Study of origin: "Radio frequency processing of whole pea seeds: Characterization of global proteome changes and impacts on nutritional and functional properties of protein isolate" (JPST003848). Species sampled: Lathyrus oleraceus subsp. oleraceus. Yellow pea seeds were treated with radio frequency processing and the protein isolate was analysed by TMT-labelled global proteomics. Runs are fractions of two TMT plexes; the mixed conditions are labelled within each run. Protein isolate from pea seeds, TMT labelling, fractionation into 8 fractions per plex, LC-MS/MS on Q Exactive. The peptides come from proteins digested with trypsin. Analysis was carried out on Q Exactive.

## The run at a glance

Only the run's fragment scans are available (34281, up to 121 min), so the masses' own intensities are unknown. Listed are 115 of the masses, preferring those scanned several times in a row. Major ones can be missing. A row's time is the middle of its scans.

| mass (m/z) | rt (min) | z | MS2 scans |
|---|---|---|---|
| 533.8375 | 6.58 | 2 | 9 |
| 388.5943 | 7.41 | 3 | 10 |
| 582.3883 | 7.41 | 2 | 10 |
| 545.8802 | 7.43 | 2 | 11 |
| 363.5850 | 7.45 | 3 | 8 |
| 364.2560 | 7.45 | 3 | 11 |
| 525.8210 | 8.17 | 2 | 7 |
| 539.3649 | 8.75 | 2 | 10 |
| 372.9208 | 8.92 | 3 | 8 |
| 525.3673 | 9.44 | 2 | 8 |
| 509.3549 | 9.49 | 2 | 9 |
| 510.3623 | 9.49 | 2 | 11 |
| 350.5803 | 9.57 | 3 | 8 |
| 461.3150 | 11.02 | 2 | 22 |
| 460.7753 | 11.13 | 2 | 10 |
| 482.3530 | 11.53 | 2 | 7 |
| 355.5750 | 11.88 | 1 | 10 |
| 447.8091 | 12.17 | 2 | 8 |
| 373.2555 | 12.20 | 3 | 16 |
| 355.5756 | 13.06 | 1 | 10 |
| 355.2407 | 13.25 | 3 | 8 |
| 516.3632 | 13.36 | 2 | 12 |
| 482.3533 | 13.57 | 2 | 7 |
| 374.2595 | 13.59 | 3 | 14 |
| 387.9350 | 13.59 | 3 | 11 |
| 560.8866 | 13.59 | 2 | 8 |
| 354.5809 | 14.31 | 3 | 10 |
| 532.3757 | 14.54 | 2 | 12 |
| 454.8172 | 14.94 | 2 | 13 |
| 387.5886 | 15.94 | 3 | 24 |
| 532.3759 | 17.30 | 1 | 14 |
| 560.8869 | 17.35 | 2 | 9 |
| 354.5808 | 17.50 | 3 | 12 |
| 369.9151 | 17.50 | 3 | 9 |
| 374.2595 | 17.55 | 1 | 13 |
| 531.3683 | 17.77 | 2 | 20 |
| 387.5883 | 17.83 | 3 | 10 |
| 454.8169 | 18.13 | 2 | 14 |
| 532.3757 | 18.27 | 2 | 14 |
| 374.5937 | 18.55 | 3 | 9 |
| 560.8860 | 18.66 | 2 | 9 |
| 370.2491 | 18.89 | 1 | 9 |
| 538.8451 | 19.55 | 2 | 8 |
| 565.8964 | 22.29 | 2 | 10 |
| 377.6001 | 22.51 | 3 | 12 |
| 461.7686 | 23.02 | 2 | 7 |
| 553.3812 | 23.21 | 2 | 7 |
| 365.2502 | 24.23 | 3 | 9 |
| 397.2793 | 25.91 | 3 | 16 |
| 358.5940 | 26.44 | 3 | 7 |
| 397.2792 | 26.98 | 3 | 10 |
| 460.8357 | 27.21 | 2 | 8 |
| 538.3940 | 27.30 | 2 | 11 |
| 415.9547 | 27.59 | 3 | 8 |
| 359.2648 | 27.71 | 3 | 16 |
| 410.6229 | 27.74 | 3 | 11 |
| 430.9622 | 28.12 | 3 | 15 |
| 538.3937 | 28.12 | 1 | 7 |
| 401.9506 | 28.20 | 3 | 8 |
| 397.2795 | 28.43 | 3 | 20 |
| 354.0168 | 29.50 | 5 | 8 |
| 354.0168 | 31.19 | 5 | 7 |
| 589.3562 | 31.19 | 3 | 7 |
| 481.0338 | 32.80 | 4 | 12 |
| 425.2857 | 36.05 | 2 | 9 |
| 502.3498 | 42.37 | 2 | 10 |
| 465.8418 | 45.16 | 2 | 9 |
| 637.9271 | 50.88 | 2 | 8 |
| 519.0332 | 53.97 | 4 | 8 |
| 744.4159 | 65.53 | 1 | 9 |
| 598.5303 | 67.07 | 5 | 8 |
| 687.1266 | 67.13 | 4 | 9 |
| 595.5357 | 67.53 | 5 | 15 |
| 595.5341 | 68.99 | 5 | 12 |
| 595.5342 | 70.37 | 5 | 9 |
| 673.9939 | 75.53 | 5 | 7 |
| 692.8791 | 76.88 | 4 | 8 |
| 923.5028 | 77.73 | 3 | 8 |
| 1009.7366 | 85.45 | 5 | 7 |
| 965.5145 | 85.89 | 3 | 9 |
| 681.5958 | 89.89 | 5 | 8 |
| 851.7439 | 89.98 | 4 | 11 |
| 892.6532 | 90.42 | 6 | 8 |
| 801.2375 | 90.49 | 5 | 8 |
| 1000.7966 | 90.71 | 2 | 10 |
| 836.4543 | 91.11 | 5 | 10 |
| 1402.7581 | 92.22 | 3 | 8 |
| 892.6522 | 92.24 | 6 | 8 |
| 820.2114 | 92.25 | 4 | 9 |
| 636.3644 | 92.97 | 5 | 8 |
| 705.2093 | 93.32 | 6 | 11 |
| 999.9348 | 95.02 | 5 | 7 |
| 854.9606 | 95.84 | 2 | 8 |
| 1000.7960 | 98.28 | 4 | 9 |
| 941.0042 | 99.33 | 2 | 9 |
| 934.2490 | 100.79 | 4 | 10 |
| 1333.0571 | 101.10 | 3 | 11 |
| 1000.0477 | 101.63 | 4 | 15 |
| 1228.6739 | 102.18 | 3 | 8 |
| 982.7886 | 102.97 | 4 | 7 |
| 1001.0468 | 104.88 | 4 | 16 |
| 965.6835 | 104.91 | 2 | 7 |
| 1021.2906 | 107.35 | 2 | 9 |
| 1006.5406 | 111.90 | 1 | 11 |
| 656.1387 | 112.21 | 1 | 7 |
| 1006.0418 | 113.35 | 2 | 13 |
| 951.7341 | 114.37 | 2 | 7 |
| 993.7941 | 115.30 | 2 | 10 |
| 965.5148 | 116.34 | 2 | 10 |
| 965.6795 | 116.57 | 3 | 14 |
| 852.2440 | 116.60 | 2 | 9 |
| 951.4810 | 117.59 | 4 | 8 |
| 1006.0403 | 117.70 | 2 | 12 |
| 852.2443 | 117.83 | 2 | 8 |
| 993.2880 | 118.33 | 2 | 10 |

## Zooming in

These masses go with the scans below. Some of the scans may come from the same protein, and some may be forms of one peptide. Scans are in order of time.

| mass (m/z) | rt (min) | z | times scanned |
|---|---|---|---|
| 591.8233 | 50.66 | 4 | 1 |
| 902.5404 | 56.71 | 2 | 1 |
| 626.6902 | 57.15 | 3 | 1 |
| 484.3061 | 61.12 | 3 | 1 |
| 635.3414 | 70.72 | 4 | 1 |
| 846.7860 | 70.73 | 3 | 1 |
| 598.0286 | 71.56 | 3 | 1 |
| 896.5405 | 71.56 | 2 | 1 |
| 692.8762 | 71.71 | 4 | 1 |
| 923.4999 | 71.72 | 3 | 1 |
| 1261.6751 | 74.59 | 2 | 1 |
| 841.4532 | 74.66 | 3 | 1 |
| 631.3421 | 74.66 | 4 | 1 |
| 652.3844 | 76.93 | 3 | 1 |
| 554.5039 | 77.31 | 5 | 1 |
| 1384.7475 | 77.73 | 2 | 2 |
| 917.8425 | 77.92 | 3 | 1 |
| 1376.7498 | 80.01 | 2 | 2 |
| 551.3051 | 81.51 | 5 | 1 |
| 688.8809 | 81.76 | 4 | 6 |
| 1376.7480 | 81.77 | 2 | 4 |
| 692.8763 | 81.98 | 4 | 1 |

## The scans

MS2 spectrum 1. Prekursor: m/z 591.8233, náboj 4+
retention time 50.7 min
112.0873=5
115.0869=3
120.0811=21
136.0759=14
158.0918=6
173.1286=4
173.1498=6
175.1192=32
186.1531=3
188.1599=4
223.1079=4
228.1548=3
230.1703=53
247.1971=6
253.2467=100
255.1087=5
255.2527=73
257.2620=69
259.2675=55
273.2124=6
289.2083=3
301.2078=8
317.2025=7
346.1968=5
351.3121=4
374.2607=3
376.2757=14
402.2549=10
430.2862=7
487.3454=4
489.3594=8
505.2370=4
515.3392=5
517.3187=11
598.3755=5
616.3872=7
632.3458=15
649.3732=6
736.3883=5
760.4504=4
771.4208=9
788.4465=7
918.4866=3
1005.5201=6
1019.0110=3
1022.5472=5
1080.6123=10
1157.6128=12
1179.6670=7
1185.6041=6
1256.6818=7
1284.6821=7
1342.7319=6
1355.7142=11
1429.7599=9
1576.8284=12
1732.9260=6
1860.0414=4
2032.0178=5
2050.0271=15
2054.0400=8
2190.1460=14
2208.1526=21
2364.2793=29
Assigned peaks: 112.0873 imm R-NH3, 120.0811 imm F, 136.0759 imm Y, 158.0918 y1-NH3+, 175.1192 y1+, 230.1703 cleaved tag, 289.2083 a1+, 317.2025 b1+, 430.2862 b2+, 505.2370 y4+, 517.3187 b3+, 632.3458 b4+, 760.4504 a5+, 771.4208 b5-NH3+, 788.4465 b5+, 918.4866 b6-NH3+, 1005.5201 b7-NH3+, 1022.5472 b7+, 1157.6128 a8+, 1179.6670 y8+, 1185.6041 b8+, 1256.6818 a9+, 1284.6821 b9+, 1342.7319 y9+, 1355.7142 b10+, 1429.7599 y10+, 1576.8284 y11+, 1732.9260 y12+, 1860.0414 b12+, 2190.1460 b15+, 2364.2793 p+
Call: [+229.1629]-SLSDRFSYVAFK[+229.1629]TNDR
Probability: 0.99
Protein: Legumin A2 (LEGA2, P15838) (or a close relative)

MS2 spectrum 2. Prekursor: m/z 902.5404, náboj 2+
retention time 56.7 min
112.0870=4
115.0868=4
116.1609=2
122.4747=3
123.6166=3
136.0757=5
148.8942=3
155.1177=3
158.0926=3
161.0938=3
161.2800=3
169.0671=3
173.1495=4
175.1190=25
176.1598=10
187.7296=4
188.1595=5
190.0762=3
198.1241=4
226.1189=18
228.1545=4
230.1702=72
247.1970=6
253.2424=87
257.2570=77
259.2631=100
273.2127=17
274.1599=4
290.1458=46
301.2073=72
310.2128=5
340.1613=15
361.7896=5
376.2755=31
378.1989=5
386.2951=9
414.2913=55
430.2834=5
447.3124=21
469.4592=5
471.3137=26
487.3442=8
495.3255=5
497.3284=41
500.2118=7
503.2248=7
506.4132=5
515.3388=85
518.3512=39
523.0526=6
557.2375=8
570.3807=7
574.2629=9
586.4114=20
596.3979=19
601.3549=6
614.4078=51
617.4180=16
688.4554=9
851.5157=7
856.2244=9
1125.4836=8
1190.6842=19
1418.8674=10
Assigned peaks: 136.0757 imm Y, 198.1241 internal PQ-CO, 226.1189 internal PQ, 230.1702 cleaved tag, 273.2127 a1+, 301.2073 b1+, 340.1613 internal PQN, 376.2755 y1+, 386.2951 a2+, 414.2913 b2+, 430.2834 y2-NH3+, 447.3124 y2+, 487.3442 a3+, 497.3284 b3-H2O+, 503.2248 internal PQNY, 515.3388 b3+, 518.3512 y3+, 574.2629 internal PQNYA, 586.4114 a4+, 596.3979 b4-H2O+, 614.4078 b4+, 617.4180 y4+, 688.4554 y5+, 851.5157 y6+
Call: [+229.1629]-ALTVPQNYAVAAK[+229.1629]
Probability: 0.99
Protein: Legumin A2 (LEGA2, P15838) (or a close relative)

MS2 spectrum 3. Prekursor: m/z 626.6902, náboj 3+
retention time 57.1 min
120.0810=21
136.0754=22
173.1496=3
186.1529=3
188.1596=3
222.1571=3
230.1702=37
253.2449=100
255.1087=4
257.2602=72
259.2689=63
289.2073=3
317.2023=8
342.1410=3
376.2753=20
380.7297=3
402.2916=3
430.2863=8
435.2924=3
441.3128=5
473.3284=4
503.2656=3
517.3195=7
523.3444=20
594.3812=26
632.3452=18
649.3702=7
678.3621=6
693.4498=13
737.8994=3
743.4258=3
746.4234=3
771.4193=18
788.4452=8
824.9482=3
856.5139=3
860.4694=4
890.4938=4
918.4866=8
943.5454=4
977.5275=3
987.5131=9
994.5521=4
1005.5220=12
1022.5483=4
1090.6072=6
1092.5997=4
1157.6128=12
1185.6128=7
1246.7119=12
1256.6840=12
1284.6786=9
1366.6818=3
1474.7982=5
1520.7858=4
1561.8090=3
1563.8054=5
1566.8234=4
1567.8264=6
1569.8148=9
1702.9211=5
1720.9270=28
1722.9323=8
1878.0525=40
Compared with scan 1, the neutral mass is about 486.22 Da lighter. The peaks in common include scan 1's b1+, b2+, b3+, b4+, b5+, b7+, b8+ and b9+. Shifted by that mass: that scan's y8+ to 693.4498 (y4+ here), y9+ to 856.5139 (y5+ here), y10+ to 943.5454 (y6+ here), y11+ to 1090.6072 (y7+ here), y12+ to 1246.7119 (y8+ here).
Assigned peaks: 120.0810 imm F, 136.0754 imm Y, 230.1702 cleaved tag, 289.2073 a1+, 317.2023 b1+, 376.2753 y1+, 402.2916 a2+, 430.2863 b2+, 503.2656 b7-NH3++, 517.3195 b3+, 523.3444 y2+, 594.3812 y3+, 632.3452 b4+, 678.3621 b10++, 693.4498 y4+, 771.4193 b5-NH3+, 788.4452 b5+, 856.5139 y5+, 918.4866 b6-NH3+, 943.5454 y6+, 994.5521 a7+, 1005.5220 b7-NH3+, 1022.5483 b7+, 1090.6072 y7+, 1157.6128 a8+, 1185.6128 b8+, 1246.7119 y8+, 1256.6840 a9+, 1284.6786 b9+, 1878.0525 p+
Call: [+229.1629]-SLSDRFSYVAFK[+229.1629]
Probability: 0.99
Protein: Legumin A2 (LEGA2, P15838) (or a close relative)

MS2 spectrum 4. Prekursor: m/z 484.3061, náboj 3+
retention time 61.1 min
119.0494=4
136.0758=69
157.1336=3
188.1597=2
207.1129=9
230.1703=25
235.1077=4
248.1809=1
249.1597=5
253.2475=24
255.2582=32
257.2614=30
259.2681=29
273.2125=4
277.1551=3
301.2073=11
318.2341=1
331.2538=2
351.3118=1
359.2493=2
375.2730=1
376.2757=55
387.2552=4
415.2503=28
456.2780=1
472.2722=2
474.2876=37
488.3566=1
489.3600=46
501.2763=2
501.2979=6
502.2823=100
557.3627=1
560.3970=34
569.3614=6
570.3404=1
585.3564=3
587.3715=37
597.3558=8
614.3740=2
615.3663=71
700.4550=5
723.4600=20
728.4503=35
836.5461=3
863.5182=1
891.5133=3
Assigned peaks: 136.0758 imm Y, 207.1129 internal YA-CO, 230.1703 cleaved tag, 235.1077 internal YA, 249.1597 internal IY-CO, 273.2125 a1+, 277.1551 internal IY, 301.2073 b1+, 359.2493 y1-NH3+, 376.2757 y1+, 387.2552 a2+, 415.2503 b2+, 474.2876 a3+, 489.3600 y2+, 502.2823 b3+, 560.3970 y3+, 587.3715 a4+, 597.3558 b4-H2O+, 615.3663 b4+, 700.4550 a5+, 723.4600 y4+, 728.4503 b5+, 836.5461 y5+, 863.5182 a6+, 891.5133 b6+
Call: [+229.1629]-ANSIIYALK[+229.1629]
Probability: 0.99
Protein: Legumin A2 (LEGA2, P15838) (or a close relative)

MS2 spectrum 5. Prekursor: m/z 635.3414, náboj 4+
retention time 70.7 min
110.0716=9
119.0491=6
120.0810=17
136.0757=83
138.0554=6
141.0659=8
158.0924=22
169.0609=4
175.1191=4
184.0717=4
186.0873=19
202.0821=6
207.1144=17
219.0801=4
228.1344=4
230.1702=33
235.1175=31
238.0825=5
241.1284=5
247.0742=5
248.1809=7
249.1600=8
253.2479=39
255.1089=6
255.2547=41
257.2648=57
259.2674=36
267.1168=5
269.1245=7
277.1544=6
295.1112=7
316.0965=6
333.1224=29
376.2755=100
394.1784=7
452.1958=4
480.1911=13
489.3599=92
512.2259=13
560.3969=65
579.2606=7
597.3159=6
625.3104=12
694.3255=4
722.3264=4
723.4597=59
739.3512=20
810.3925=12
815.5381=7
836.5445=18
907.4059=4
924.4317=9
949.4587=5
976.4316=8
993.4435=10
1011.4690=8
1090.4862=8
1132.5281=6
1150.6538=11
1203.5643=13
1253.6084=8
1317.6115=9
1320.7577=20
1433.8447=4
Relative to scan 4, this peptide measures about 1087.44 Da heavier. Recurring here: that scan's y1+, y2+, y3+, y4+ and y5+.
Assigned peaks: 110.0716 imm H, 120.0810 imm F, 136.0757 imm Y, 158.0924 a2+, 169.0609 b2-NH3+, 184.0717 internal NS-H2O, 186.0873 b2+, 202.0821 internal NS, 219.0801 internal AM[+15.9949], 228.1344 internal NL, 230.1702 cleaved tag, 235.1175 internal PH, 249.1600 internal IY-CO, 267.1168 internal M[+15.9949]F-CO, 269.1245 b3-CH4SO+, 277.1544 internal IY, 295.1112 internal M[+15.9949]F, 316.0965 b3-NH3+, 333.1224 b3+, 376.2755 y1+, 394.1784 internal M[+15.9949]FV, 452.1958 a4+, 480.1911 b4+, 489.3599 y2+, 512.2259 internal PHYN, 560.3969 y3+, 579.2606 b5+, 625.3104 internal PHYNL, 723.4597 y4+, 739.3512 internal PHYNLN, 836.5445 y5+, 976.4316 b8+, 1090.4862 b9+, 1203.5643 b10+, 1253.6084 b11-CH4SO+, 1317.6115 b11+
Call: NAM[+15.9949]FVPHYNLNANSIIYALK[+229.1629]
Probability: 0.99
Protein: Legumin A2 (LEGA2, P15838) (or a close relative)

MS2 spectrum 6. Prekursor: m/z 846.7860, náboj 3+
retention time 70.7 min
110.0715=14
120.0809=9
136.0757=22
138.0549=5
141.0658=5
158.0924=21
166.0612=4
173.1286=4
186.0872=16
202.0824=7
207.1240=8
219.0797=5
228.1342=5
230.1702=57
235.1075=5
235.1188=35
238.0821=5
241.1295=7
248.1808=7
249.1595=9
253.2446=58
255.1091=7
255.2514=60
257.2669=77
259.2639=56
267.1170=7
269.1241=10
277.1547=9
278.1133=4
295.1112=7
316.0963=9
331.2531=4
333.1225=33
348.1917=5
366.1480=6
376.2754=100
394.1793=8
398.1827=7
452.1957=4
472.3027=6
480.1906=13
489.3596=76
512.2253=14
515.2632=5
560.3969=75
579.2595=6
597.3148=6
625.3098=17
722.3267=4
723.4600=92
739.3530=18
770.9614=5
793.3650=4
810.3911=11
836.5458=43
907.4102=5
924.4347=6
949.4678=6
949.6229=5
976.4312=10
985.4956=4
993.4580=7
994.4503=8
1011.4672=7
Same neutral mass as scan 5, in a different charge state and at about the same time. Recurring here: that scan's b4+, b5+, b8+, y1+, y2+, y3+, y4+ and y5+.
Assigned peaks: 110.0715 imm H, 120.0809 imm F, 136.0757 imm Y, 158.0924 a2+, 186.0872 b2+, 202.0824 internal NS, 207.1240 internal PH-CO, 219.0797 internal AM[+15.9949], 228.1342 internal NL, 230.1702 cleaved tag, 235.1075 internal YA, 235.1188 internal PH, 249.1595 internal IY-CO, 267.1170 internal M[+15.9949]F-CO, 269.1241 b3-CH4SO+, 277.1547 internal IY, 278.1133 internal YN, 295.1112 internal M[+15.9949]F, 316.0963 b3-NH3+, 333.1225 b3+, 348.1917 internal IYA, 366.1480 internal AM[+15.9949]F, 376.2754 y1+, 394.1793 internal M[+15.9949]FV, 398.1827 b7-H2O++, 452.1957 a4+, 480.1906 b4+, 489.3596 y2+, 512.2253 internal PHYN, 515.2632 b5-CH4SO+, 560.3969 y3+, 579.2595 b5+, 625.3098 internal PHYNL, 723.4600 y4+, 739.3530 internal PHYNLN, 836.5458 y5+, 949.6229 y6+, 976.4312 b8+
Call: NAM[+15.9949]FVPHYNLNANSIIYALK[+229.1629]
Probability: 0.99
Protein: Legumin A2 (LEGA2, P15838) (or a close relative)

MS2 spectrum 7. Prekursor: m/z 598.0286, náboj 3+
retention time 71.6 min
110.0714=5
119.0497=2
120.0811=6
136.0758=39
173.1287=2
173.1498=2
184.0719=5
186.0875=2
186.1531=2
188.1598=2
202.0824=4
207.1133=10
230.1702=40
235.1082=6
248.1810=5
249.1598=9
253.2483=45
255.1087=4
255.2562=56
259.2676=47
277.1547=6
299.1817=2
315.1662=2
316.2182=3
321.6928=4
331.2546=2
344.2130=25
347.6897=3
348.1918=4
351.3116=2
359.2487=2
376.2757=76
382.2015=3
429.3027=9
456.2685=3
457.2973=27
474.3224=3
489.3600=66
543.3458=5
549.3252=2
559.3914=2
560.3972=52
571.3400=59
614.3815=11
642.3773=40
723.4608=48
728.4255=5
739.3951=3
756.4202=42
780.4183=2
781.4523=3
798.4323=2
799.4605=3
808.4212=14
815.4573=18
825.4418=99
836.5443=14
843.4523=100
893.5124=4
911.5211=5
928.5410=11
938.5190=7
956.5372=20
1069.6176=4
Relative to scan 4, this peptide measures about 341.17 Da heavier. Recurring here: that scan's y1+, y2+, y3+, y4+ and y5+. Shifted by that mass: that scan's b1+ to 642.3773 (b4+ here), b2+ to 756.4202 (b5+ here), b3+ to 843.4523 (b6+ here), b4+ to 956.5372 (b7+ here), b5+ to 1069.6176 (b8+ here).
Assigned peaks: 136.0758 imm Y, 184.0719 internal NS-H2O, 186.0875 internal NA, 202.0824 internal NS, 207.1133 internal YA-CO, 230.1702 cleaved tag, 235.1082 internal YA, 249.1598 internal IY-CO, 277.1547 internal IY, 315.1662 internal NSI, 316.2182 a1+, 344.2130 b1+, 348.1918 internal IYA, 359.2487 y1-NH3+, 376.2757 y1+, 429.3027 a2+, 457.2973 b2+, 489.3600 y2+, 543.3458 a3+, 560.3972 y3+, 571.3400 b3+, 614.3815 a4+, 642.3773 b4+, 723.4608 y4+, 728.4255 a5+, 739.3951 b5-NH3+, 756.4202 b5+, 815.4573 a6+, 825.4418 b6-H2O+, 836.5443 y5+, 843.4523 b6+, 928.5410 a7+, 938.5190 b7-H2O+, 956.5372 b7+, 1069.6176 b8+
Call: [+229.1629]-NLNANSIIYALK[+229.1629]
Probability: 0.99
Protein: Legumin A2 (LEGA2, P15838) (or a close relative)

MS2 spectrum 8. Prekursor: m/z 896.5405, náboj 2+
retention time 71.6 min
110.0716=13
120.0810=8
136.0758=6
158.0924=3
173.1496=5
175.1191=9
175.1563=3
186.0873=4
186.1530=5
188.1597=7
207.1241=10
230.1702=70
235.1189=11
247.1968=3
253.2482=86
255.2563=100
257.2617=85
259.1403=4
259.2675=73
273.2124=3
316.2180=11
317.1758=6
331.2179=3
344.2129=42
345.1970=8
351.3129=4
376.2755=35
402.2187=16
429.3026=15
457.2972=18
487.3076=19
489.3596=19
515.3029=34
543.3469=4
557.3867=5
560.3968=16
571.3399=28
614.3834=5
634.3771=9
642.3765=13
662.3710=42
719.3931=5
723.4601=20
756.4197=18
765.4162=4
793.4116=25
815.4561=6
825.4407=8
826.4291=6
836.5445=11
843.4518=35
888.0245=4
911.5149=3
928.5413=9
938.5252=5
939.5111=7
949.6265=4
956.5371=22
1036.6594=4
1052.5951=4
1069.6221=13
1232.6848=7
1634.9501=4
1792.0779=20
The same neutral mass as scan 7, at another charge and at about the same time. Shared peaks include scan 7's b6+, b7+, b8+, y1+, y2+, y3+, y4+ and y5+.
Assigned peaks: 136.0758 imm Y, 230.1702 cleaved tag, 316.2180 a1+, 344.2129 b1+, 376.2755 y1+, 429.3026 a2+, 457.2972 b2+, 489.3596 y2+, 543.3469 a3+, 560.3968 y3+, 571.3399 b3+, 614.3834 a4+, 642.3765 b4+, 723.4601 y4+, 756.4197 b5+, 815.4561 a6+, 825.4407 b6-H2O+, 826.4291 b6-NH3+, 836.5445 y5+, 843.4518 b6+, 888.0245 p-NH3++, 928.5413 a7+, 938.5252 b7-H2O+, 939.5111 b7-NH3+, 949.6265 y6+, 956.5371 b7+, 1036.6594 y7+, 1052.5951 b8-NH3+, 1069.6221 b8+, 1232.6848 b9+, 1792.0779 p+
Call: [+229.1629]-NLNANSIIYALK[+229.1629]
Probability: 0.99
Protein: Legumin A2 (LEGA2, P15838) (or a close relative)

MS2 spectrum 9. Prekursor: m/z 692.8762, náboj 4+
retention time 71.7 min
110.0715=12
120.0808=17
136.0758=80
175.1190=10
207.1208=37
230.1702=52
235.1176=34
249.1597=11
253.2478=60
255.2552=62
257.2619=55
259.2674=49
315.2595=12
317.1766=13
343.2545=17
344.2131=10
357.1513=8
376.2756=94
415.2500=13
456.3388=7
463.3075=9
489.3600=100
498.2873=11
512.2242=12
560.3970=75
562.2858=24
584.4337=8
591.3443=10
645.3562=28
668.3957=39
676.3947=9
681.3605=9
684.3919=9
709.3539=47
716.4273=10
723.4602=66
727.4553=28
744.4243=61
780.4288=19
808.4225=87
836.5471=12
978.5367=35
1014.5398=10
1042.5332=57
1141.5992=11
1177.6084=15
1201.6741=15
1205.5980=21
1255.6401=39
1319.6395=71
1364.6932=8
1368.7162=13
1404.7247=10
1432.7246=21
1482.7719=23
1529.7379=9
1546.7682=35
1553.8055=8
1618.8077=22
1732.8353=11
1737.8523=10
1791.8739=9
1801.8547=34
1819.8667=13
Against scan 5, this peptide measures about 230.14 Da heavier. The peaks in common include scan 5's y1+, y2+, y3+, y4+ and y5+.
Assigned peaks: 110.0715 imm H, 120.0808 imm F, 136.0758 imm Y, 230.1702 cleaved tag, 235.1176 internal PH, 344.2131 b1+, 376.2756 y1+, 415.2500 b2+, 489.3600 y2+, 498.2873 b3-CH4SO+, 512.2242 internal PHYN, 560.3970 y3+, 562.2858 b3+, 645.3562 b4-CH4SO+, 681.3605 a4+, 709.3539 b4+, 716.4273 y11-H2O++, 723.4602 y4+, 744.4243 b5-CH4SO+, 780.4288 a5+, 808.4225 b5+, 836.5471 y5+, 978.5367 b7-CH4SO+, 1014.5398 a7+, 1042.5332 b7+, 1141.5992 b8-CH4SO+, 1177.6084 a8+, 1205.5980 b8+, 1255.6401 b9-CH4SO+, 1319.6395 b9+, 1404.7247 a10+, 1432.7246 b10+, 1482.7719 b11-CH4SO+, 1529.7379 b11-NH3+, 1546.7682 b11+, 1553.8055 b12-CH4SO+, 1732.8353 b13+, 1791.8739 a14+, 1801.8547 b14-H2O+, 1819.8667 b14+
Call: [+229.1629]-NAM[+15.9949]FVPHYNLNAN[+0.9840]SIIYALK[+229.1629]
Probability: 0.70
Other contenders: [+229.1629]-NAM[+15.9949]FVPHYNLN[+0.9840]ANSIIYALK[+229.1629] (0.20)
The peaks do not settle the modification site.
Protein: Legumin A2 (LEGA2, P15838) (or a close relative)

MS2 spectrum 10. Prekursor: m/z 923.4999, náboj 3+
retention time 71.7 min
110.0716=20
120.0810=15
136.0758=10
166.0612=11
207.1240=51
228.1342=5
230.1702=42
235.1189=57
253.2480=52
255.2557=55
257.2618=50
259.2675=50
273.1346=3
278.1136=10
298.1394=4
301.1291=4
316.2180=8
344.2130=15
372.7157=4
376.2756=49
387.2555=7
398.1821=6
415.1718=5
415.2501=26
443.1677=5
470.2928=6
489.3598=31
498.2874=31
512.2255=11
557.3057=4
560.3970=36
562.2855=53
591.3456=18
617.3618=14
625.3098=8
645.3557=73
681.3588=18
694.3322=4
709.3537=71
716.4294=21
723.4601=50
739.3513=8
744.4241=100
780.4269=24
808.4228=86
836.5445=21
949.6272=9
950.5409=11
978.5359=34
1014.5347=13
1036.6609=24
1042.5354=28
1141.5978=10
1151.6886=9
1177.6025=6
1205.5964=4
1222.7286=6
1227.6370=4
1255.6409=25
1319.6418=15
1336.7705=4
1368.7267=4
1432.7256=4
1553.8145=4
Relative to scan 5, the neutral mass is about 230.14 Da heavier. Shared peaks include that scan's y1+, y2+, y3+, y4+ and y5+.
Assigned peaks: 110.0716 imm H, 120.0810 imm F, 136.0758 imm Y, 207.1240 internal PH-CO, 228.1342 internal NL, 230.1702 cleaved tag, 235.1189 internal PH, 273.1346 internal HY-CO, 278.1136 internal YN, 301.1291 internal HY, 316.2180 a1+, 344.2130 b1+, 376.2756 y1+, 387.2555 a2+, 398.1821 internal PHY, 415.1718 internal HYN, 415.2501 b2+, 489.3598 y2+, 498.2874 b3-CH4SO+, 512.2255 internal PHYN, 560.3970 y3+, 562.2855 b3+, 625.3098 internal PHYNL, 645.3557 b4-CH4SO+, 681.3588 a4+, 709.3537 b4+, 716.4294 y11-H2O++, 723.4601 y4+, 739.3513 internal PHYNLN, 744.4241 b5-CH4SO+, 780.4269 a5+, 808.4228 b5+, 836.5445 y5+, 949.6272 y6+, 978.5359 b7-CH4SO+, 1014.5347 a7+, 1036.6609 y7+, 1042.5354 b7+, 1141.5978 b8-CH4SO+, 1151.6886 y8+, 1177.6025 a8+, 1205.5964 b8+, 1222.7286 y9+, 1255.6409 b9-CH4SO+, 1319.6418 b9+, 1336.7705 y10+, 1368.7267 b10-CH4SO+, 1432.7256 b10+, 1553.8145 b12-CH4SO+
Call: [+229.1629]-NAM[+15.9949]FVPHYNLNAN[+0.9840]SIIYALK[+229.1629]
Probability: 0.98
Protein: Legumin A2 (LEGA2, P15838) (or a close relative)

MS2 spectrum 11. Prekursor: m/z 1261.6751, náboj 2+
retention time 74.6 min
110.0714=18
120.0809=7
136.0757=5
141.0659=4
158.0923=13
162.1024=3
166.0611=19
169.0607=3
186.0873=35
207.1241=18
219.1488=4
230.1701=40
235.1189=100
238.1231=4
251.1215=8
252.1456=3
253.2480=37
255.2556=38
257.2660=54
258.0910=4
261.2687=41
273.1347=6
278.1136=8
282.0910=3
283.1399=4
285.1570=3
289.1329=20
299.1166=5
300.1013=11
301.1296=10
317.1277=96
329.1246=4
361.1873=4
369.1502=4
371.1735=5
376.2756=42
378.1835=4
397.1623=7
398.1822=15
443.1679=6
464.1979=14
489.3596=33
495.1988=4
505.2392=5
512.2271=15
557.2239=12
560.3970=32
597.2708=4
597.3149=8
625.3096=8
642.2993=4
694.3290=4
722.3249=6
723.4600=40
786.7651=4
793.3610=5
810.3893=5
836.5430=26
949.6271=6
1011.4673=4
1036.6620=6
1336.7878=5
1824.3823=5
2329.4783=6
Compared with scan 6, the neutral mass is about 16.00 Da lighter. The peaks in common include that scan's b2+, y1+, y2+, y3+, y4+, y5+ and y6+. Moved by the same mass: scan 6's b3+ to 317.1277, b4+ to 464.1979.
Assigned peaks: 110.0714 imm H, 120.0809 imm F, 136.0757 imm Y, 158.0923 a2+, 169.0607 b2-NH3+, 186.0873 b2+, 207.1241 internal PH-CO, 230.1701 cleaved tag, 235.1189 internal PH, 273.1347 internal HY-CO, 278.1136 internal YN, 289.1329 a3+, 299.1166 b3-H2O+, 300.1013 b3-NH3+, 301.1296 internal HY, 317.1277 b3+, 376.2756 y1+, 378.1835 internal MFV, 398.1822 internal PHY, 464.1979 b4+, 489.3596 y2+, 505.2392 internal YNLN, 512.2271 internal PHYN, 560.3970 y3+, 625.3096 internal PHYNL, 723.4600 y4+, 836.5430 y5+, 949.6271 y6+, 1036.6620 y7+
Call: NAMFVPHYNLNANSIIYALK[+229.1629]
Probability: 0.99
Protein: Legumin A2 (LEGA2, P15838) (or a close relative)

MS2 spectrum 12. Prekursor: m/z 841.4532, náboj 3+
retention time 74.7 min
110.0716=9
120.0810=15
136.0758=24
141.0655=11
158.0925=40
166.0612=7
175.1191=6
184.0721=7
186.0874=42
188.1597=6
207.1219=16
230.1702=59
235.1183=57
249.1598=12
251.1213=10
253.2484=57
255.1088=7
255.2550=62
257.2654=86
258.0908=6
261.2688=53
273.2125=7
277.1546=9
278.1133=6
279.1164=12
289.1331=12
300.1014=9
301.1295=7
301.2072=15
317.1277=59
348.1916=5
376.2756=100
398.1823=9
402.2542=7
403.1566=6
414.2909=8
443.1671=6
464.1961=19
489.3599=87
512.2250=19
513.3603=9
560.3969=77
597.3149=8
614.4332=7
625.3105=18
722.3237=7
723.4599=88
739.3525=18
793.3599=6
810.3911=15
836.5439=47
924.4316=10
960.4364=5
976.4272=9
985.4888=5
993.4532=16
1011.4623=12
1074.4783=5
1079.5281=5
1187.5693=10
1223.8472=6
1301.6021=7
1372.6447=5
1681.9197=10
The same neutral mass as scan 11, at another charge and at about the same time. The peaks in common include scan 11's b2+, b3+, b4+, y1+, y2+, y3+, y4+ and y5+.
Assigned peaks: 110.0716 imm H, 120.0810 imm F, 136.0758 imm Y, 158.0925 a2+, 186.0874 b2+, 207.1219 internal PH-CO, 230.1702 cleaved tag, 235.1183 internal PH, 249.1598 internal IY-CO, 251.1213 internal MF-CO, 277.1546 internal IY, 278.1133 internal YN, 279.1164 internal MF, 289.1331 a3+, 300.1014 b3-NH3+, 301.1295 internal HY, 317.1277 b3+, 348.1916 internal IYA, 376.2756 y1+, 398.1823 internal PHY, 464.1961 b4+, 489.3599 y2+, 512.2250 internal PHYN, 560.3969 y3+, 625.3105 internal PHYNL, 723.4599 y4+, 739.3525 internal PHYNLN, 836.5439 y5+, 960.4364 b8+, 1074.4783 b9+, 1187.5693 b10+, 1301.6021 b11+, 1372.6447 b12+
Call: NAMFVPHYNLNANSIIYALK[+229.1629]
Probability: 0.99
Protein: Legumin A2 (LEGA2, P15838) (or a close relative)

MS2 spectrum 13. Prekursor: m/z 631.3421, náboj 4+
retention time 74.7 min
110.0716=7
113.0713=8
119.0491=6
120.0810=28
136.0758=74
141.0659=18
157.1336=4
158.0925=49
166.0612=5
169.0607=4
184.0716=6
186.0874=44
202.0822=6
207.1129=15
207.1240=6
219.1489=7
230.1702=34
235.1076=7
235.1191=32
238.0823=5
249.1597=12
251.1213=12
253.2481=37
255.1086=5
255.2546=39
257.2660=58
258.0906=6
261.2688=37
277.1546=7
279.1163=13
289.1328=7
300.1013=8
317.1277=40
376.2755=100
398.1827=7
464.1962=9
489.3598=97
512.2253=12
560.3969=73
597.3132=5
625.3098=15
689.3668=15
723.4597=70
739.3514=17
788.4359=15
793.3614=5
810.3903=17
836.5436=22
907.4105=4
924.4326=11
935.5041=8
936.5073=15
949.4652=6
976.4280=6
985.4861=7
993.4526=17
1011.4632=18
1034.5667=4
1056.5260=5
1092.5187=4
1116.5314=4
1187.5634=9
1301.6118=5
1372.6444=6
The same neutral mass as scan 12, at another charge and at about the same time. Shared peaks include that scan's b10+, b11+, b12+, y1+, y2+, y3+, y4+ and y5+.
Assigned peaks: 110.0716 imm H, 120.0810 imm F, 136.0758 imm Y, 158.0925 a2+, 169.0607 b2-NH3+, 184.0716 internal NS-H2O, 186.0874 b2+, 202.0822 internal NS, 207.1129 internal YA-CO, 207.1240 internal PH-CO, 230.1702 cleaved tag, 235.1076 internal YA, 235.1191 internal PH, 249.1597 internal IY-CO, 251.1213 internal MF-CO, 277.1546 internal IY, 279.1163 internal MF, 289.1328 a3+, 300.1013 b3-NH3+, 317.1277 b3+, 376.2755 y1+, 398.1827 internal PHY, 464.1962 b4+, 489.3598 y2+, 512.2253 internal PHYN, 560.3969 y3+, 625.3098 internal PHYNL, 723.4597 y4+, 739.3514 internal PHYNLN, 836.5436 y5+, 1187.5634 b10+, 1301.6118 b11+, 1372.6444 b12+
Call: NAMFVPHYNLNANSIIYALK[+229.1629]
Probability: 0.99
Protein: Legumin A2 (LEGA2, P15838) (or a close relative)

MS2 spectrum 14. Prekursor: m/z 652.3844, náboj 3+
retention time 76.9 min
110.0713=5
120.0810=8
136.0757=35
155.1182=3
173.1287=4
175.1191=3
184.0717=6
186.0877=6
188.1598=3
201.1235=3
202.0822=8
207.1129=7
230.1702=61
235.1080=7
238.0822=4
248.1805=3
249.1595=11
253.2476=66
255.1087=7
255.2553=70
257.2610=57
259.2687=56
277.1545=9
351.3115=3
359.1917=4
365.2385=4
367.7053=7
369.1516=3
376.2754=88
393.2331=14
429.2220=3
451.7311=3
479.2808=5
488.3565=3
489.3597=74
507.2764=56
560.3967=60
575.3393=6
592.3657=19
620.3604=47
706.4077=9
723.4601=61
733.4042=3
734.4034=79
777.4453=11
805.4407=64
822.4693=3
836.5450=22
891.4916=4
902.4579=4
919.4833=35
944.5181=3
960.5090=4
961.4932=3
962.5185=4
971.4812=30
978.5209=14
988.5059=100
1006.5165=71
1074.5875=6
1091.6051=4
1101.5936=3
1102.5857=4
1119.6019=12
Against scan 8, this peptide measures about 163.06 Da heavier. Recurring here: that scan's y1+, y2+, y3+, y4+ and y5+. Shifted by that mass: that scan's b1+ to 507.2764 (b2+ here), b2+ to 620.3604 (b3+ here), b3+ to 734.4034 (b4+ here), b4+ to 805.4407 (b5+ here), b5+ to 919.4833 (b6+ here).
Assigned peaks: 136.0757 imm Y, 173.1287 internal SI-CO, 184.0717 internal NS-H2O, 186.0877 internal NA, 201.1235 internal SI, 202.0822 internal NS, 207.1129 internal YA-CO, 230.1702 cleaved tag, 235.1080 internal YA, 249.1595 internal IY-CO, 277.1545 internal IY, 365.2385 a1+, 376.2754 y1+, 393.2331 b1+, 479.2808 a2+, 489.3597 y2+, 507.2764 b2+, 560.3967 y3+, 592.3657 a3+, 620.3604 b3+, 706.4077 a4+, 723.4601 y4+, 734.4034 b4+, 777.4453 a5+, 805.4407 b5+, 836.5450 y5+, 891.4916 a6+, 902.4579 b6-NH3+, 919.4833 b6+, 978.5209 a7+, 988.5059 b7-H2O+, 1006.5165 b7+, 1091.6051 a8+, 1101.5936 b8-H2O+, 1119.6019 b8+
Call: [+229.1629]-YNLNANSIIYALK[+229.1629]
Probability: 0.99
Protein: Legumin A2 (LEGA2, P15838) (or a close relative)

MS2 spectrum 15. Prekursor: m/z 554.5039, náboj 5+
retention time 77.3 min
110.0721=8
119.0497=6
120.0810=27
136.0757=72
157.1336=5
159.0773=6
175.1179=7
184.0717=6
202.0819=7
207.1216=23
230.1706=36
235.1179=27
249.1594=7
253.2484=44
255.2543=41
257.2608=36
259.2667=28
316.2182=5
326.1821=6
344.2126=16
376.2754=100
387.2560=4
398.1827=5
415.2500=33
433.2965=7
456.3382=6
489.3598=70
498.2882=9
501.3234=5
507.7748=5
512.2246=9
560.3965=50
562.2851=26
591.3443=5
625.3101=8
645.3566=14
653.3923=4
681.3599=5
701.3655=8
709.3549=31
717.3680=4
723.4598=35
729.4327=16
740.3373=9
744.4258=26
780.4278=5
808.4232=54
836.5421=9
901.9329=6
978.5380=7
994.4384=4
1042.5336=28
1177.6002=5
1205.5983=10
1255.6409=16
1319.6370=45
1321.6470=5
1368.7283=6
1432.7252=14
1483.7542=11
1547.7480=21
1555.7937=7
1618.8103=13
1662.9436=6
The same neutral mass as scan 10, in a different charge state, but 6 min later. A modification may sit on another residue here, which would move the fragments between the two sites. Recurring here: scan 10's b8+, b9+, b10+, y1+, y2+, y3+, y4+ and y5+.
Assigned peaks: 110.0721 imm H, 120.0810 imm F, 136.0757 imm Y, 184.0717 internal NS-H2O, 202.0819 internal NS, 230.1706 cleaved tag, 235.1179 internal PH, 316.2182 a1+, 344.2126 b1+, 376.2754 y1+, 387.2560 a2+, 398.1827 internal PHY, 415.2500 b2+, 489.3598 y2+, 498.2882 b3-CH4SO+, 512.2246 internal PHYN, 560.3965 y3+, 562.2851 b3+, 625.3101 internal PHYNL, 645.3566 b4-CH4SO+, 681.3599 a4+, 709.3549 b4+, 723.4598 y4+, 740.3373 internal PHYNLN[+0.9840], 744.4258 b5-CH4SO+, 780.4278 a5+, 808.4232 b5+, 836.5421 y5+, 978.5380 b7-CH4SO+, 1042.5336 b7+, 1177.6002 a8+, 1205.5983 b8+, 1255.6409 b9-CH4SO+, 1319.6370 b9+, 1368.7283 b10-CH4SO+, 1432.7252 b10+, 1483.7542 b11-CH4SO+, 1547.7480 b11+
Call: [+229.1629]-NAM[+15.9949]FVPHYNLN[+0.9840]ANSIIYALK[+229.1629]
Probability: 0.75
Other contenders: [+229.1629]-NAM[+15.9949]FVPHYNLNAN[+0.9840]SIIYALK[+229.1629] (0.15)
The peaks do not settle the modification site.
Protein: Legumin A2 (LEGA2, P15838) (or a close relative)

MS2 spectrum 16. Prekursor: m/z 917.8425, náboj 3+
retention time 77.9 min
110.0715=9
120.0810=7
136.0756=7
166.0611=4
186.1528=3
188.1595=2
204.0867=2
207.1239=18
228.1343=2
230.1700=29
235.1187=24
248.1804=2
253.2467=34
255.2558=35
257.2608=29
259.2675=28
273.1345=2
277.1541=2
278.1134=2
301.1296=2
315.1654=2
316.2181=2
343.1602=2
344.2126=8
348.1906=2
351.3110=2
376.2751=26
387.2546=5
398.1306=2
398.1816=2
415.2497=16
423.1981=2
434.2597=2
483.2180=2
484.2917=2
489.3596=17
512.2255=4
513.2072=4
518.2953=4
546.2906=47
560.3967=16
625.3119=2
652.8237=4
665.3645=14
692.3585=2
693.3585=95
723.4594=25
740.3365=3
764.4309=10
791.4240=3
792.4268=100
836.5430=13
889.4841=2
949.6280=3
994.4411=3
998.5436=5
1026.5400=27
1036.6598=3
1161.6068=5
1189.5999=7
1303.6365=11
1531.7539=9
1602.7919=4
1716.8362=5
Compared with scan 13, the neutral mass is about 229.17 Da heavier. Recurring here: that scan's y1+, y2+, y3+, y4+ and y5+. Moved by the same mass: scan 13's b2+ to 415.2497, b3+ to 546.2906, b4+ to 693.3585.
Assigned peaks: 110.0715 imm H, 120.0810 imm F, 136.0756 imm Y, 207.1239 internal PH-CO, 228.1343 internal NL, 230.1700 cleaved tag, 235.1187 internal PH, 273.1345 internal HY-CO, 277.1541 internal IY, 278.1134 internal YN, 301.1296 internal HY, 315.1654 internal NSI, 316.2181 a1+, 344.2126 b1+, 348.1906 internal IYA, 376.2751 y1+, 387.2546 a2+, 398.1816 internal PHY, 415.2497 b2+, 489.3596 y2+, 512.2255 internal PHYN, 518.2953 a3+, 546.2906 b3+, 560.3967 y3+, 625.3119 internal PHYNL, 665.3645 a4+, 693.3585 b4+, 723.4594 y4+, 764.4309 a5+, 792.4268 b5+, 836.5430 y5+, 889.4841 b6+, 949.6280 y6+, 998.5436 a7+, 1026.5400 b7+, 1036.6598 y7+, 1161.6068 a8+, 1189.5999 b8+, 1303.6365 b9+
Call: [+229.1629]-NAMFVPHYNLNANSIIYALK[+229.1629]
Probability: 0.99
Protein: Legumin A2 (LEGA2, P15838) (or a close relative)

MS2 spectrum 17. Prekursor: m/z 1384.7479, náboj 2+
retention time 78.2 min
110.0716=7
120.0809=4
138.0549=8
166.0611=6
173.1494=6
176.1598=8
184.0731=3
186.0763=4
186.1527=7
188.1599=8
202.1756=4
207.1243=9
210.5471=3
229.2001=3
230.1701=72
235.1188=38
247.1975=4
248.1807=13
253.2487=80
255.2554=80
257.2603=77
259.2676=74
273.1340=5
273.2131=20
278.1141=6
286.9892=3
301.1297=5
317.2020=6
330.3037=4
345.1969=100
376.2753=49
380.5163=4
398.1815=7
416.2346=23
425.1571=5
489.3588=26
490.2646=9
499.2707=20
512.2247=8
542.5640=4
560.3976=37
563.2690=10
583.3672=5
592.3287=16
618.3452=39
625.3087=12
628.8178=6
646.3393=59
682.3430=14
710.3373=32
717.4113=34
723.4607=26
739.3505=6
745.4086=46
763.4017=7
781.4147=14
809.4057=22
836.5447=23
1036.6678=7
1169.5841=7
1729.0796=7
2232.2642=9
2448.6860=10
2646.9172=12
The same neutral mass as scan 10, in a different charge state, but 6 min later. A modification may sit on another residue here, which would move the fragments between the two sites. Recurring here: that scan's y1+, y2+, y3+, y4+, y5+ and y7+.
Assigned peaks: 110.0716 imm H, 120.0809 imm F, 230.1701 cleaved tag, 317.2020 a1+, 345.1969 b1+, 376.2753 y1+, 398.1815 internal PHY, 416.2346 b2+, 489.3588 y2+, 499.2707 b3-CH4SO+, 512.2247 internal PHYN, 560.3976 y3+, 563.2690 b3+, 625.3087 internal PHYNL, 646.3393 b4-CH4SO+, 682.3430 a4+, 710.3373 b4+, 723.4607 y4+, 739.3505 internal PHYNLN, 745.4086 b5-CH4SO+, 781.4147 a5+, 809.4057 b5+, 836.5447 y5+, 1036.6678 y7+
Call: [+229.1629]-N[+0.9840]AM[+15.9949]FVPHYNLNANSIIYALK[+229.1629]
Probability: 0.99
Protein: Legumin A2 (LEGA2, P15838) (or a close relative)

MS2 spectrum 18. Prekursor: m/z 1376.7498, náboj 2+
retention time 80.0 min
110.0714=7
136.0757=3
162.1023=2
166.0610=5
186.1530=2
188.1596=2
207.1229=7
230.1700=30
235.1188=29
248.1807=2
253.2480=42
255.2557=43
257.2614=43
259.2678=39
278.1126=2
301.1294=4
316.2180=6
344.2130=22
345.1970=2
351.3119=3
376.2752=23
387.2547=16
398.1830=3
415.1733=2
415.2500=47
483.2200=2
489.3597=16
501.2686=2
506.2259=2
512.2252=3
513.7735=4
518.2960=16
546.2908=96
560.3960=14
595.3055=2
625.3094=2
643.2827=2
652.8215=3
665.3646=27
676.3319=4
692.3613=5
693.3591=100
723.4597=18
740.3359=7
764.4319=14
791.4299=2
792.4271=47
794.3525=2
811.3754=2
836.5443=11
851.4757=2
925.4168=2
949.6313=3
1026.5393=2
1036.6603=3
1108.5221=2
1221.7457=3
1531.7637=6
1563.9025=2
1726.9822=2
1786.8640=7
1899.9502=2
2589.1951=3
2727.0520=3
Against scan 16, this peptide measures about 0.98 Da heavier. The peaks in common include scan 16's b7+, y1+, y2+, y3+, y4+, y5+, y6+ and y7+.
Assigned peaks: 110.0714 imm H, 136.0757 imm Y, 207.1229 internal PH-CO, 230.1700 cleaved tag, 235.1188 internal PH, 301.1294 internal HY, 316.2180 a1+, 344.2130 b1+, 376.2752 y1+, 387.2547 a2+, 398.1830 internal PHY, 415.2500 b2+, 489.3597 y2+, 506.2259 internal YN[+0.9840]LN, 518.2960 a3+, 546.2908 b3+, 560.3960 y3+, 665.3646 a4+, 676.3319 b4-NH3+, 693.3591 b4+, 723.4597 y4+, 740.3359 internal PHYN[+0.9840]LN, 764.4319 a5+, 792.4271 b5+, 836.5443 y5+, 949.6313 y6+, 1026.5393 b7+, 1036.6603 y7+, 1221.7457 y9+, 1531.7637 b11+, 1563.9025 y12+
Call: [+229.1629]-NAMFVPHYN[+0.9840]LNANSIIYALK[+229.1629]
Probability: 0.60
Other contenders: [+229.1629]-NAMFVPHYNLN[+0.9840]ANSIIYALK[+229.1629] (0.35)
The peaks do not settle the modification site.
Protein: Legumin A2 (LEGA2, P15838) (or a close relative)

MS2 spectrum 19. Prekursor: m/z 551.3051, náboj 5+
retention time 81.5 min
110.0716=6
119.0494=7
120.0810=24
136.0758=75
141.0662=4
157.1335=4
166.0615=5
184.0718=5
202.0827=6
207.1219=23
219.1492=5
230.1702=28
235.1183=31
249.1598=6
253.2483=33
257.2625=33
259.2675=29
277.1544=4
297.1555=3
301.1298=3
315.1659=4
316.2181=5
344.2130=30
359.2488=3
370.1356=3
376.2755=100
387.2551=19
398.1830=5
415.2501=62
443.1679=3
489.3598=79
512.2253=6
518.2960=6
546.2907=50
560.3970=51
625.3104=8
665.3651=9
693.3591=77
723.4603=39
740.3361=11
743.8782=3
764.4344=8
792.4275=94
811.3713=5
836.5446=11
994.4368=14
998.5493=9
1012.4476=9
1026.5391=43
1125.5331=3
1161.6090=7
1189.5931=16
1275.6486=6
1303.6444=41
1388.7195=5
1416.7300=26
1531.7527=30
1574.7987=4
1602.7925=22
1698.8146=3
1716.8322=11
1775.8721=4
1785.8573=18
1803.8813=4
Relative to scan 16, the neutral mass is about 0.98 Da heavier. The peaks in common include that scan's b7+, b8+, b9+, y1+, y2+, y3+, y4+ and y5+.
Assigned peaks: 110.0716 imm H, 120.0810 imm F, 136.0758 imm Y, 184.0718 internal NS-H2O, 202.0827 internal NS, 207.1219 internal PH-CO, 230.1702 cleaved tag, 235.1183 internal PH, 249.1598 internal IY-CO, 277.1544 internal IY, 297.1555 internal NSI-H2O, 301.1298 internal HY, 315.1659 internal NSI, 316.2181 a1+, 344.2130 b1+, 359.2488 y1-NH3+, 376.2755 y1+, 387.2551 a2+, 398.1830 internal PHY, 415.2501 b2+, 489.3598 y2+, 512.2253 internal PHYN, 518.2960 a3+, 546.2907 b3+, 560.3970 y3+, 625.3104 internal PHYNL, 665.3651 a4+, 693.3591 b4+, 723.4603 y4+, 740.3361 internal PHYNLN[+0.9840], 764.4344 a5+, 792.4275 b5+, 836.5446 y5+, 998.5493 a7+, 1026.5391 b7+, 1161.6090 a8+, 1189.5931 b8+, 1275.6486 a9+, 1303.6444 b9+, 1416.7300 b10+, 1531.7527 b11+, 1574.7987 a12+, 1602.7925 b12+, 1698.8146 b13-H2O+, 1716.8322 b13+, 1775.8721 a14+, 1785.8573 b14-H2O+, 1803.8813 b14+
Call: [+229.1629]-NAMFVPHYNLN[+0.9840]ANSIIYALK[+229.1629]
Probability: 0.95
Protein: Legumin A2 (LEGA2, P15838) (or a close relative)

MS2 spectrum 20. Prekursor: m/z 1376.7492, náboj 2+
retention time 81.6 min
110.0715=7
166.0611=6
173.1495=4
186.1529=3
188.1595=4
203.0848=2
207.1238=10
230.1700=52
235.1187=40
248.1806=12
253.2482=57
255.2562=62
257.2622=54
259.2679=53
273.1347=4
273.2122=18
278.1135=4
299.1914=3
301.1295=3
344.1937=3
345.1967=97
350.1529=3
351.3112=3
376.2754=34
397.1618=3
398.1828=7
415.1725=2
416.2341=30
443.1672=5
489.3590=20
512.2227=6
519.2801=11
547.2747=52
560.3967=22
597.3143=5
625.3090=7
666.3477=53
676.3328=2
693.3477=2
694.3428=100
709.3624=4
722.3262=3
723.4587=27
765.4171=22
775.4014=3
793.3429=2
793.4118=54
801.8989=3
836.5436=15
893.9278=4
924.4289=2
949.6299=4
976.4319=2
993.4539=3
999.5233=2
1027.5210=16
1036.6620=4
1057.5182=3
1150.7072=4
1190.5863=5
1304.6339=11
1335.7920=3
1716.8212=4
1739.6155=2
Same neutral mass as scan 19, in a different charge state and at about the same time. A modification may sit on another residue here, which would move the fragments between the two sites. Shared peaks include that scan's b13+, y1+, y2+, y3+, y4+ and y5+.
Assigned peaks: 110.0715 imm H, 203.0848 internal AM, 207.1238 internal PH-CO, 230.1700 cleaved tag, 235.1187 internal PH, 273.1347 internal HY-CO, 278.1135 internal YN, 301.1295 internal HY, 344.1937 internal FVP, 345.1967 b1+, 350.1529 internal AMF, 376.2754 y1+, 398.1828 internal PHY, 415.1725 internal HYN, 416.2341 b2+, 489.3590 y2+, 512.2227 internal PHYN, 519.2801 a3+, 547.2747 b3+, 560.3967 y3+, 625.3090 internal PHYNL, 666.3477 a4+, 676.3328 b4-H2O+, 694.3428 b4+, 709.3624 b10++, 723.4587 y4+, 765.4171 a5+, 775.4014 b5-H2O+, 793.4118 b5+, 801.8989 b12++, 836.5436 y5+, 893.9278 b14-NH3++, 949.6299 y6+, 999.5233 a7+, 1027.5210 b7+, 1036.6620 y7+, 1150.7072 y8+, 1190.5863 b8+, 1304.6339 b9+, 1335.7920 y10+, 1716.8212 b13+
Call: [+229.1629]-N[+0.9840]AMFVPHYNLNANSIIYALK[+229.1629]
Probability: 0.99
Protein: Legumin A2 (LEGA2, P15838) (or a close relative)

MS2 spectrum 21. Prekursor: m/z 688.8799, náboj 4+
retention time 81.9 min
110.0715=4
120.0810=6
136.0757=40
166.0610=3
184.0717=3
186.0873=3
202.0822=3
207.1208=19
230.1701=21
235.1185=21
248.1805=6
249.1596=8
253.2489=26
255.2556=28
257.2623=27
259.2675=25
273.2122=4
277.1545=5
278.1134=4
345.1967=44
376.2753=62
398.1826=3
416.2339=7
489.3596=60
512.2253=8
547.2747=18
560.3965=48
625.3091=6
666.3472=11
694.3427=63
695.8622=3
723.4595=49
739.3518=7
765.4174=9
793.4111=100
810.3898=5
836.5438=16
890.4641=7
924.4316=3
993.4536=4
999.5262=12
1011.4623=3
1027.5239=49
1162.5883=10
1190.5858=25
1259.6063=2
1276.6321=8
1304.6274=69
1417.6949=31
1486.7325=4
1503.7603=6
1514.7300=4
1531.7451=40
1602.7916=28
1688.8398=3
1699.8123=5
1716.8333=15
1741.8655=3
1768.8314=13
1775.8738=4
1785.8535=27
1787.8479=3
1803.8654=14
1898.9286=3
Same neutral mass as scan 19, in a different charge state and at about the same time. A modification may sit on another residue here, which would move the fragments between the two sites. Recurring here: that scan's b12+, b13+, b14+, y1+, y2+, y3+, y4+ and y5+.
Assigned peaks: 110.0715 imm H, 120.0810 imm F, 136.0757 imm Y, 184.0717 internal NS-H2O, 186.0873 internal NA, 202.0822 internal NS, 230.1701 cleaved tag, 235.1185 internal PH, 249.1596 internal IY-CO, 277.1545 internal IY, 278.1134 internal YN, 345.1967 b1+, 376.2753 y1+, 398.1826 internal PHY, 416.2339 b2+, 489.3596 y2+, 512.2253 internal PHYN, 547.2747 b3+, 560.3965 y3+, 625.3091 internal PHYNL, 666.3472 a4+, 694.3427 b4+, 723.4595 y4+, 739.3518 internal PHYNLN, 765.4174 a5+, 793.4111 b5+, 836.5438 y5+, 890.4641 b6+, 999.5262 a7+, 1027.5239 b7+, 1162.5883 a8+, 1190.5858 b8+, 1276.6321 a9+, 1304.6274 b9+, 1503.7603 a11+, 1514.7300 b11-NH3+, 1531.7451 b11+, 1602.7916 b12+, 1688.8398 a13+, 1699.8123 b13-NH3+, 1716.8333 b13+, 1775.8738 a14+, 1785.8535 b14-H2O+, 1803.8654 b14+, 1898.9286 b15-H2O+
Call: [+229.1629]-N[+0.9840]AMFVPHYNLNANSIIYALK[+229.1629]
Probability: 0.99
Protein: Legumin A2 (LEGA2, P15838) (or a close relative)

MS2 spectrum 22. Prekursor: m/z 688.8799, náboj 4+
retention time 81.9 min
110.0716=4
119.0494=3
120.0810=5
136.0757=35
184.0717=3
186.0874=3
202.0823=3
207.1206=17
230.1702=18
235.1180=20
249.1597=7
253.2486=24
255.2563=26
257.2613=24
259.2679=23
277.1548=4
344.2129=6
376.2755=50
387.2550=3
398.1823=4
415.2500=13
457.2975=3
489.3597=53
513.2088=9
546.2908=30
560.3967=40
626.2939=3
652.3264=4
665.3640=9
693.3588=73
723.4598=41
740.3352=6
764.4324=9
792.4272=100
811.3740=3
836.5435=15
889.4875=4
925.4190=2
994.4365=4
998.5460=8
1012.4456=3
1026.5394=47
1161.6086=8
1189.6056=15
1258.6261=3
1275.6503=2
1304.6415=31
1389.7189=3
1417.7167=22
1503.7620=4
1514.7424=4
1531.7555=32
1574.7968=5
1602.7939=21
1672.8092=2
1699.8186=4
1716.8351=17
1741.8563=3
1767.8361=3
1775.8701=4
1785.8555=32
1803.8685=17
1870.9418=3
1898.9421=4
The same precursor as scan 21 and at about the same time. A modification may sit on another residue here, which would move the fragments between the two sites. Shared peaks include scan 21's b12+, b13+, b14+, y1+, y2+, y3+, y4+ and y5+.
Assigned peaks: 110.0716 imm H, 120.0810 imm F, 136.0757 imm Y, 184.0717 internal NS-H2O, 186.0874 internal NA, 202.0823 internal NS, 230.1702 cleaved tag, 235.1180 internal PH, 249.1597 internal IY-CO, 277.1548 internal IY, 344.2129 b1+, 376.2755 y1+, 387.2550 a2+, 398.1823 internal PHY, 415.2500 b2+, 489.3597 y2+, 513.2088 internal PHYN[+0.9840], 546.2908 b3+, 560.3967 y3+, 626.2939 internal PHYN[+0.9840]L, 665.3640 a4+, 693.3588 b4+, 723.4598 y4+, 740.3352 internal PHYN[+0.9840]LN, 764.4324 a5+, 792.4272 b5+, 836.5435 y5+, 889.4875 b6+, 998.5460 a7+, 1026.5394 b7+, 1161.6086 a8+, 1189.6056 b8+, 1389.7189 a10+, 1417.7167 b10+, 1503.7620 a11+, 1514.7424 b11-NH3+, 1531.7555 b11+, 1574.7968 a12+, 1602.7939 b12+, 1699.8186 b13-NH3+, 1716.8351 b13+, 1775.8701 a14+, 1785.8555 b14-H2O+, 1803.8685 b14+, 1898.9421 b15-H2O+
Call: [+229.1629]-NAMFVPHYN[+0.9840]LNANSIIYALK[+229.1629]
Probability: 0.60
Other contenders: [+229.1629]-NAMFVPHYNLN[+0.9840]ANSIIYALK[+229.1629] (0.35)
The peaks do not settle the modification site.
Protein: Legumin A2 (LEGA2, P15838) (or a close relative)

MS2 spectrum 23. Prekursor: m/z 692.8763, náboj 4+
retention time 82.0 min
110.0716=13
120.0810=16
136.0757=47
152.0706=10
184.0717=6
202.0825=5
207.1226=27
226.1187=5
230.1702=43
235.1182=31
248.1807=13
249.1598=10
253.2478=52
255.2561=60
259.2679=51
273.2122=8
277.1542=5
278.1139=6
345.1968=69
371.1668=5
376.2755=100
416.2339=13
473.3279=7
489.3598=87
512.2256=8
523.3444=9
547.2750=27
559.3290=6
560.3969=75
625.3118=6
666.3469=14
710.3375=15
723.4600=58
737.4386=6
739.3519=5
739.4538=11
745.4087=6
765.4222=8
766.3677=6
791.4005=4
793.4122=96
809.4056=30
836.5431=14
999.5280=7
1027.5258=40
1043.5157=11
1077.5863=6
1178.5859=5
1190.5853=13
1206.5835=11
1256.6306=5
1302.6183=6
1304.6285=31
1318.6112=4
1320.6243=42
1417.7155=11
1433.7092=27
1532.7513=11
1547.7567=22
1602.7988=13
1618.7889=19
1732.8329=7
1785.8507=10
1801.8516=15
Same neutral mass as scan 10, at another charge, but 10 min later. A modification may sit on another residue here, which would move the fragments between the two sites. Shared peaks include scan 10's y1+, y2+, y3+, y4+ and y5+.
Assigned peaks: 110.0716 imm H, 120.0810 imm F, 136.0757 imm Y, 184.0717 internal NS-H2O, 202.0825 internal NS, 207.1226 internal PH-CO, 230.1702 cleaved tag, 235.1182 internal PH, 249.1598 internal IY-CO, 277.1542 internal IY, 278.1139 internal YN, 345.1968 b1+, 376.2755 y1+, 416.2339 b2+, 489.3598 y2+, 512.2256 internal PHYN, 560.3969 y3+, 625.3118 internal PHYNL, 710.3375 b4+, 723.4600 y4+, 739.3519 internal PHYNLN, 745.4087 b5-CH4SO+, 791.4005 b5-H2O+, 809.4056 b5+, 836.5431 y5+, 1043.5157 b7+, 1178.5859 a8+, 1206.5835 b8+, 1256.6306 b9-CH4SO+, 1302.6183 b9-H2O+, 1320.6243 b9+, 1433.7092 b10+, 1547.7567 b11+, 1618.7889 b12+, 1732.8329 b13+, 1801.8516 b14-H2O+
Call: [+229.1629]-N[+0.9840]AM[+15.9949]FVPHYNLNANSIIYALK[+229.1629]
Probability: 0.80
Other contenders: [+229.1629]-N[+0.9840]AMFVPH[+15.9949]YNLNANSIIYALK[+229.1629] (0.10); [+229.1629]-N[+0.9840]AMFVP[+15.9949]HYNLNANSIIYALK[+229.1629] (0.10)
The peaks do not settle the modification site.
Protein: Legumin A2 (LEGA2, P15838) (or a close relative)

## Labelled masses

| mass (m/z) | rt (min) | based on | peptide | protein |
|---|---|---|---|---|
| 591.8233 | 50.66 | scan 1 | [+229.1629]-SLSDRFSYVAFK[+229.1629]TNDR | LEGA2 (or a close relative) |
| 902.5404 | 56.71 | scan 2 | [+229.1629]-ALTVPQNYAVAAK[+229.1629] | LEGA2 (or a close relative) |
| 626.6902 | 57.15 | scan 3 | [+229.1629]-SLSDRFSYVAFK[+229.1629] | LEGA2 (or a close relative) |
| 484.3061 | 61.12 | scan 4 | [+229.1629]-ANSIIYALK[+229.1629] | LEGA2 (or a close relative) |
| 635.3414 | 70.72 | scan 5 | NAM[+15.9949]FVPHYNLNANSIIYALK[+229.1629] | LEGA2 (or a close relative) |
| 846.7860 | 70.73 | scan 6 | NAM[+15.9949]FVPHYNLNANSIIYALK[+229.1629] | LEGA2 (or a close relative) |
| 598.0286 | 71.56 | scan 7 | [+229.1629]-NLNANSIIYALK[+229.1629] | LEGA2 (or a close relative) |
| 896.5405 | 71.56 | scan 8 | [+229.1629]-NLNANSIIYALK[+229.1629] | LEGA2 (or a close relative) |
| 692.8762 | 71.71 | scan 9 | [+229.1629]-NAM[+15.9949]FVPHYNLNAN[+0.9840]SIIYALK[+229.1629] (site uncertain) | LEGA2 (or a close relative) |
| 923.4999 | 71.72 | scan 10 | [+229.1629]-NAM[+15.9949]FVPHYNLNAN[+0.9840]SIIYALK[+229.1629] | LEGA2 (or a close relative) |
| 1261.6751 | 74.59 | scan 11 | NAMFVPHYNLNANSIIYALK[+229.1629] | LEGA2 (or a close relative) |
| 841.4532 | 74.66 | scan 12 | NAMFVPHYNLNANSIIYALK[+229.1629] | LEGA2 (or a close relative) |
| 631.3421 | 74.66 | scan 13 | NAMFVPHYNLNANSIIYALK[+229.1629] | LEGA2 (or a close relative) |
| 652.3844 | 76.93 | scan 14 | [+229.1629]-YNLNANSIIYALK[+229.1629] | LEGA2 (or a close relative) |
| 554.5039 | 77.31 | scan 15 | [+229.1629]-NAM[+15.9949]FVPHYNLN[+0.9840]ANSIIYALK[+229.1629] (site uncertain) | LEGA2 (or a close relative) |
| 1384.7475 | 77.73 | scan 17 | [+229.1629]-N[+0.9840]AM[+15.9949]FVPHYNLNANSIIYALK[+229.1629] | LEGA2 (or a close relative) |
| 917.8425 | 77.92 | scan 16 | [+229.1629]-NAMFVPHYNLNANSIIYALK[+229.1629] | LEGA2 (or a close relative) |
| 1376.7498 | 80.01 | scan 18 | [+229.1629]-NAMFVPHYN[+0.9840]LNANSIIYALK[+229.1629] (site uncertain) | LEGA2 (or a close relative) |
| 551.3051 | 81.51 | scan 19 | [+229.1629]-NAMFVPHYNLN[+0.9840]ANSIIYALK[+229.1629] | LEGA2 (or a close relative) |
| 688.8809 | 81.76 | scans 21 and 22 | [+229.1629]-N[+0.9840]AMFVPHYNLNANSIIYALK[+229.1629] | LEGA2 (or a close relative) |
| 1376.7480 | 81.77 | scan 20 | [+229.1629]-N[+0.9840]AMFVPHYNLNANSIIYALK[+229.1629] | LEGA2 (or a close relative) |
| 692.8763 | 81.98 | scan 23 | [+229.1629]-N[+0.9840]AM[+15.9949]FVPHYNLNANSIIYALK[+229.1629] (site uncertain) | LEGA2 (or a close relative) |

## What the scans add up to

- Scans 1, 2, 3, 4, 5, 6, 7, 8, 9, 10, 11, 12, 13, 14, 15, 16, 17, 18, 19, 20, 21, 22 and 23: 7 peptides of Legumin A2 (LEGA2, P15838). These scans cover residues 392-411 and 436-464 of its 520 residues. Each could also come from a close relative.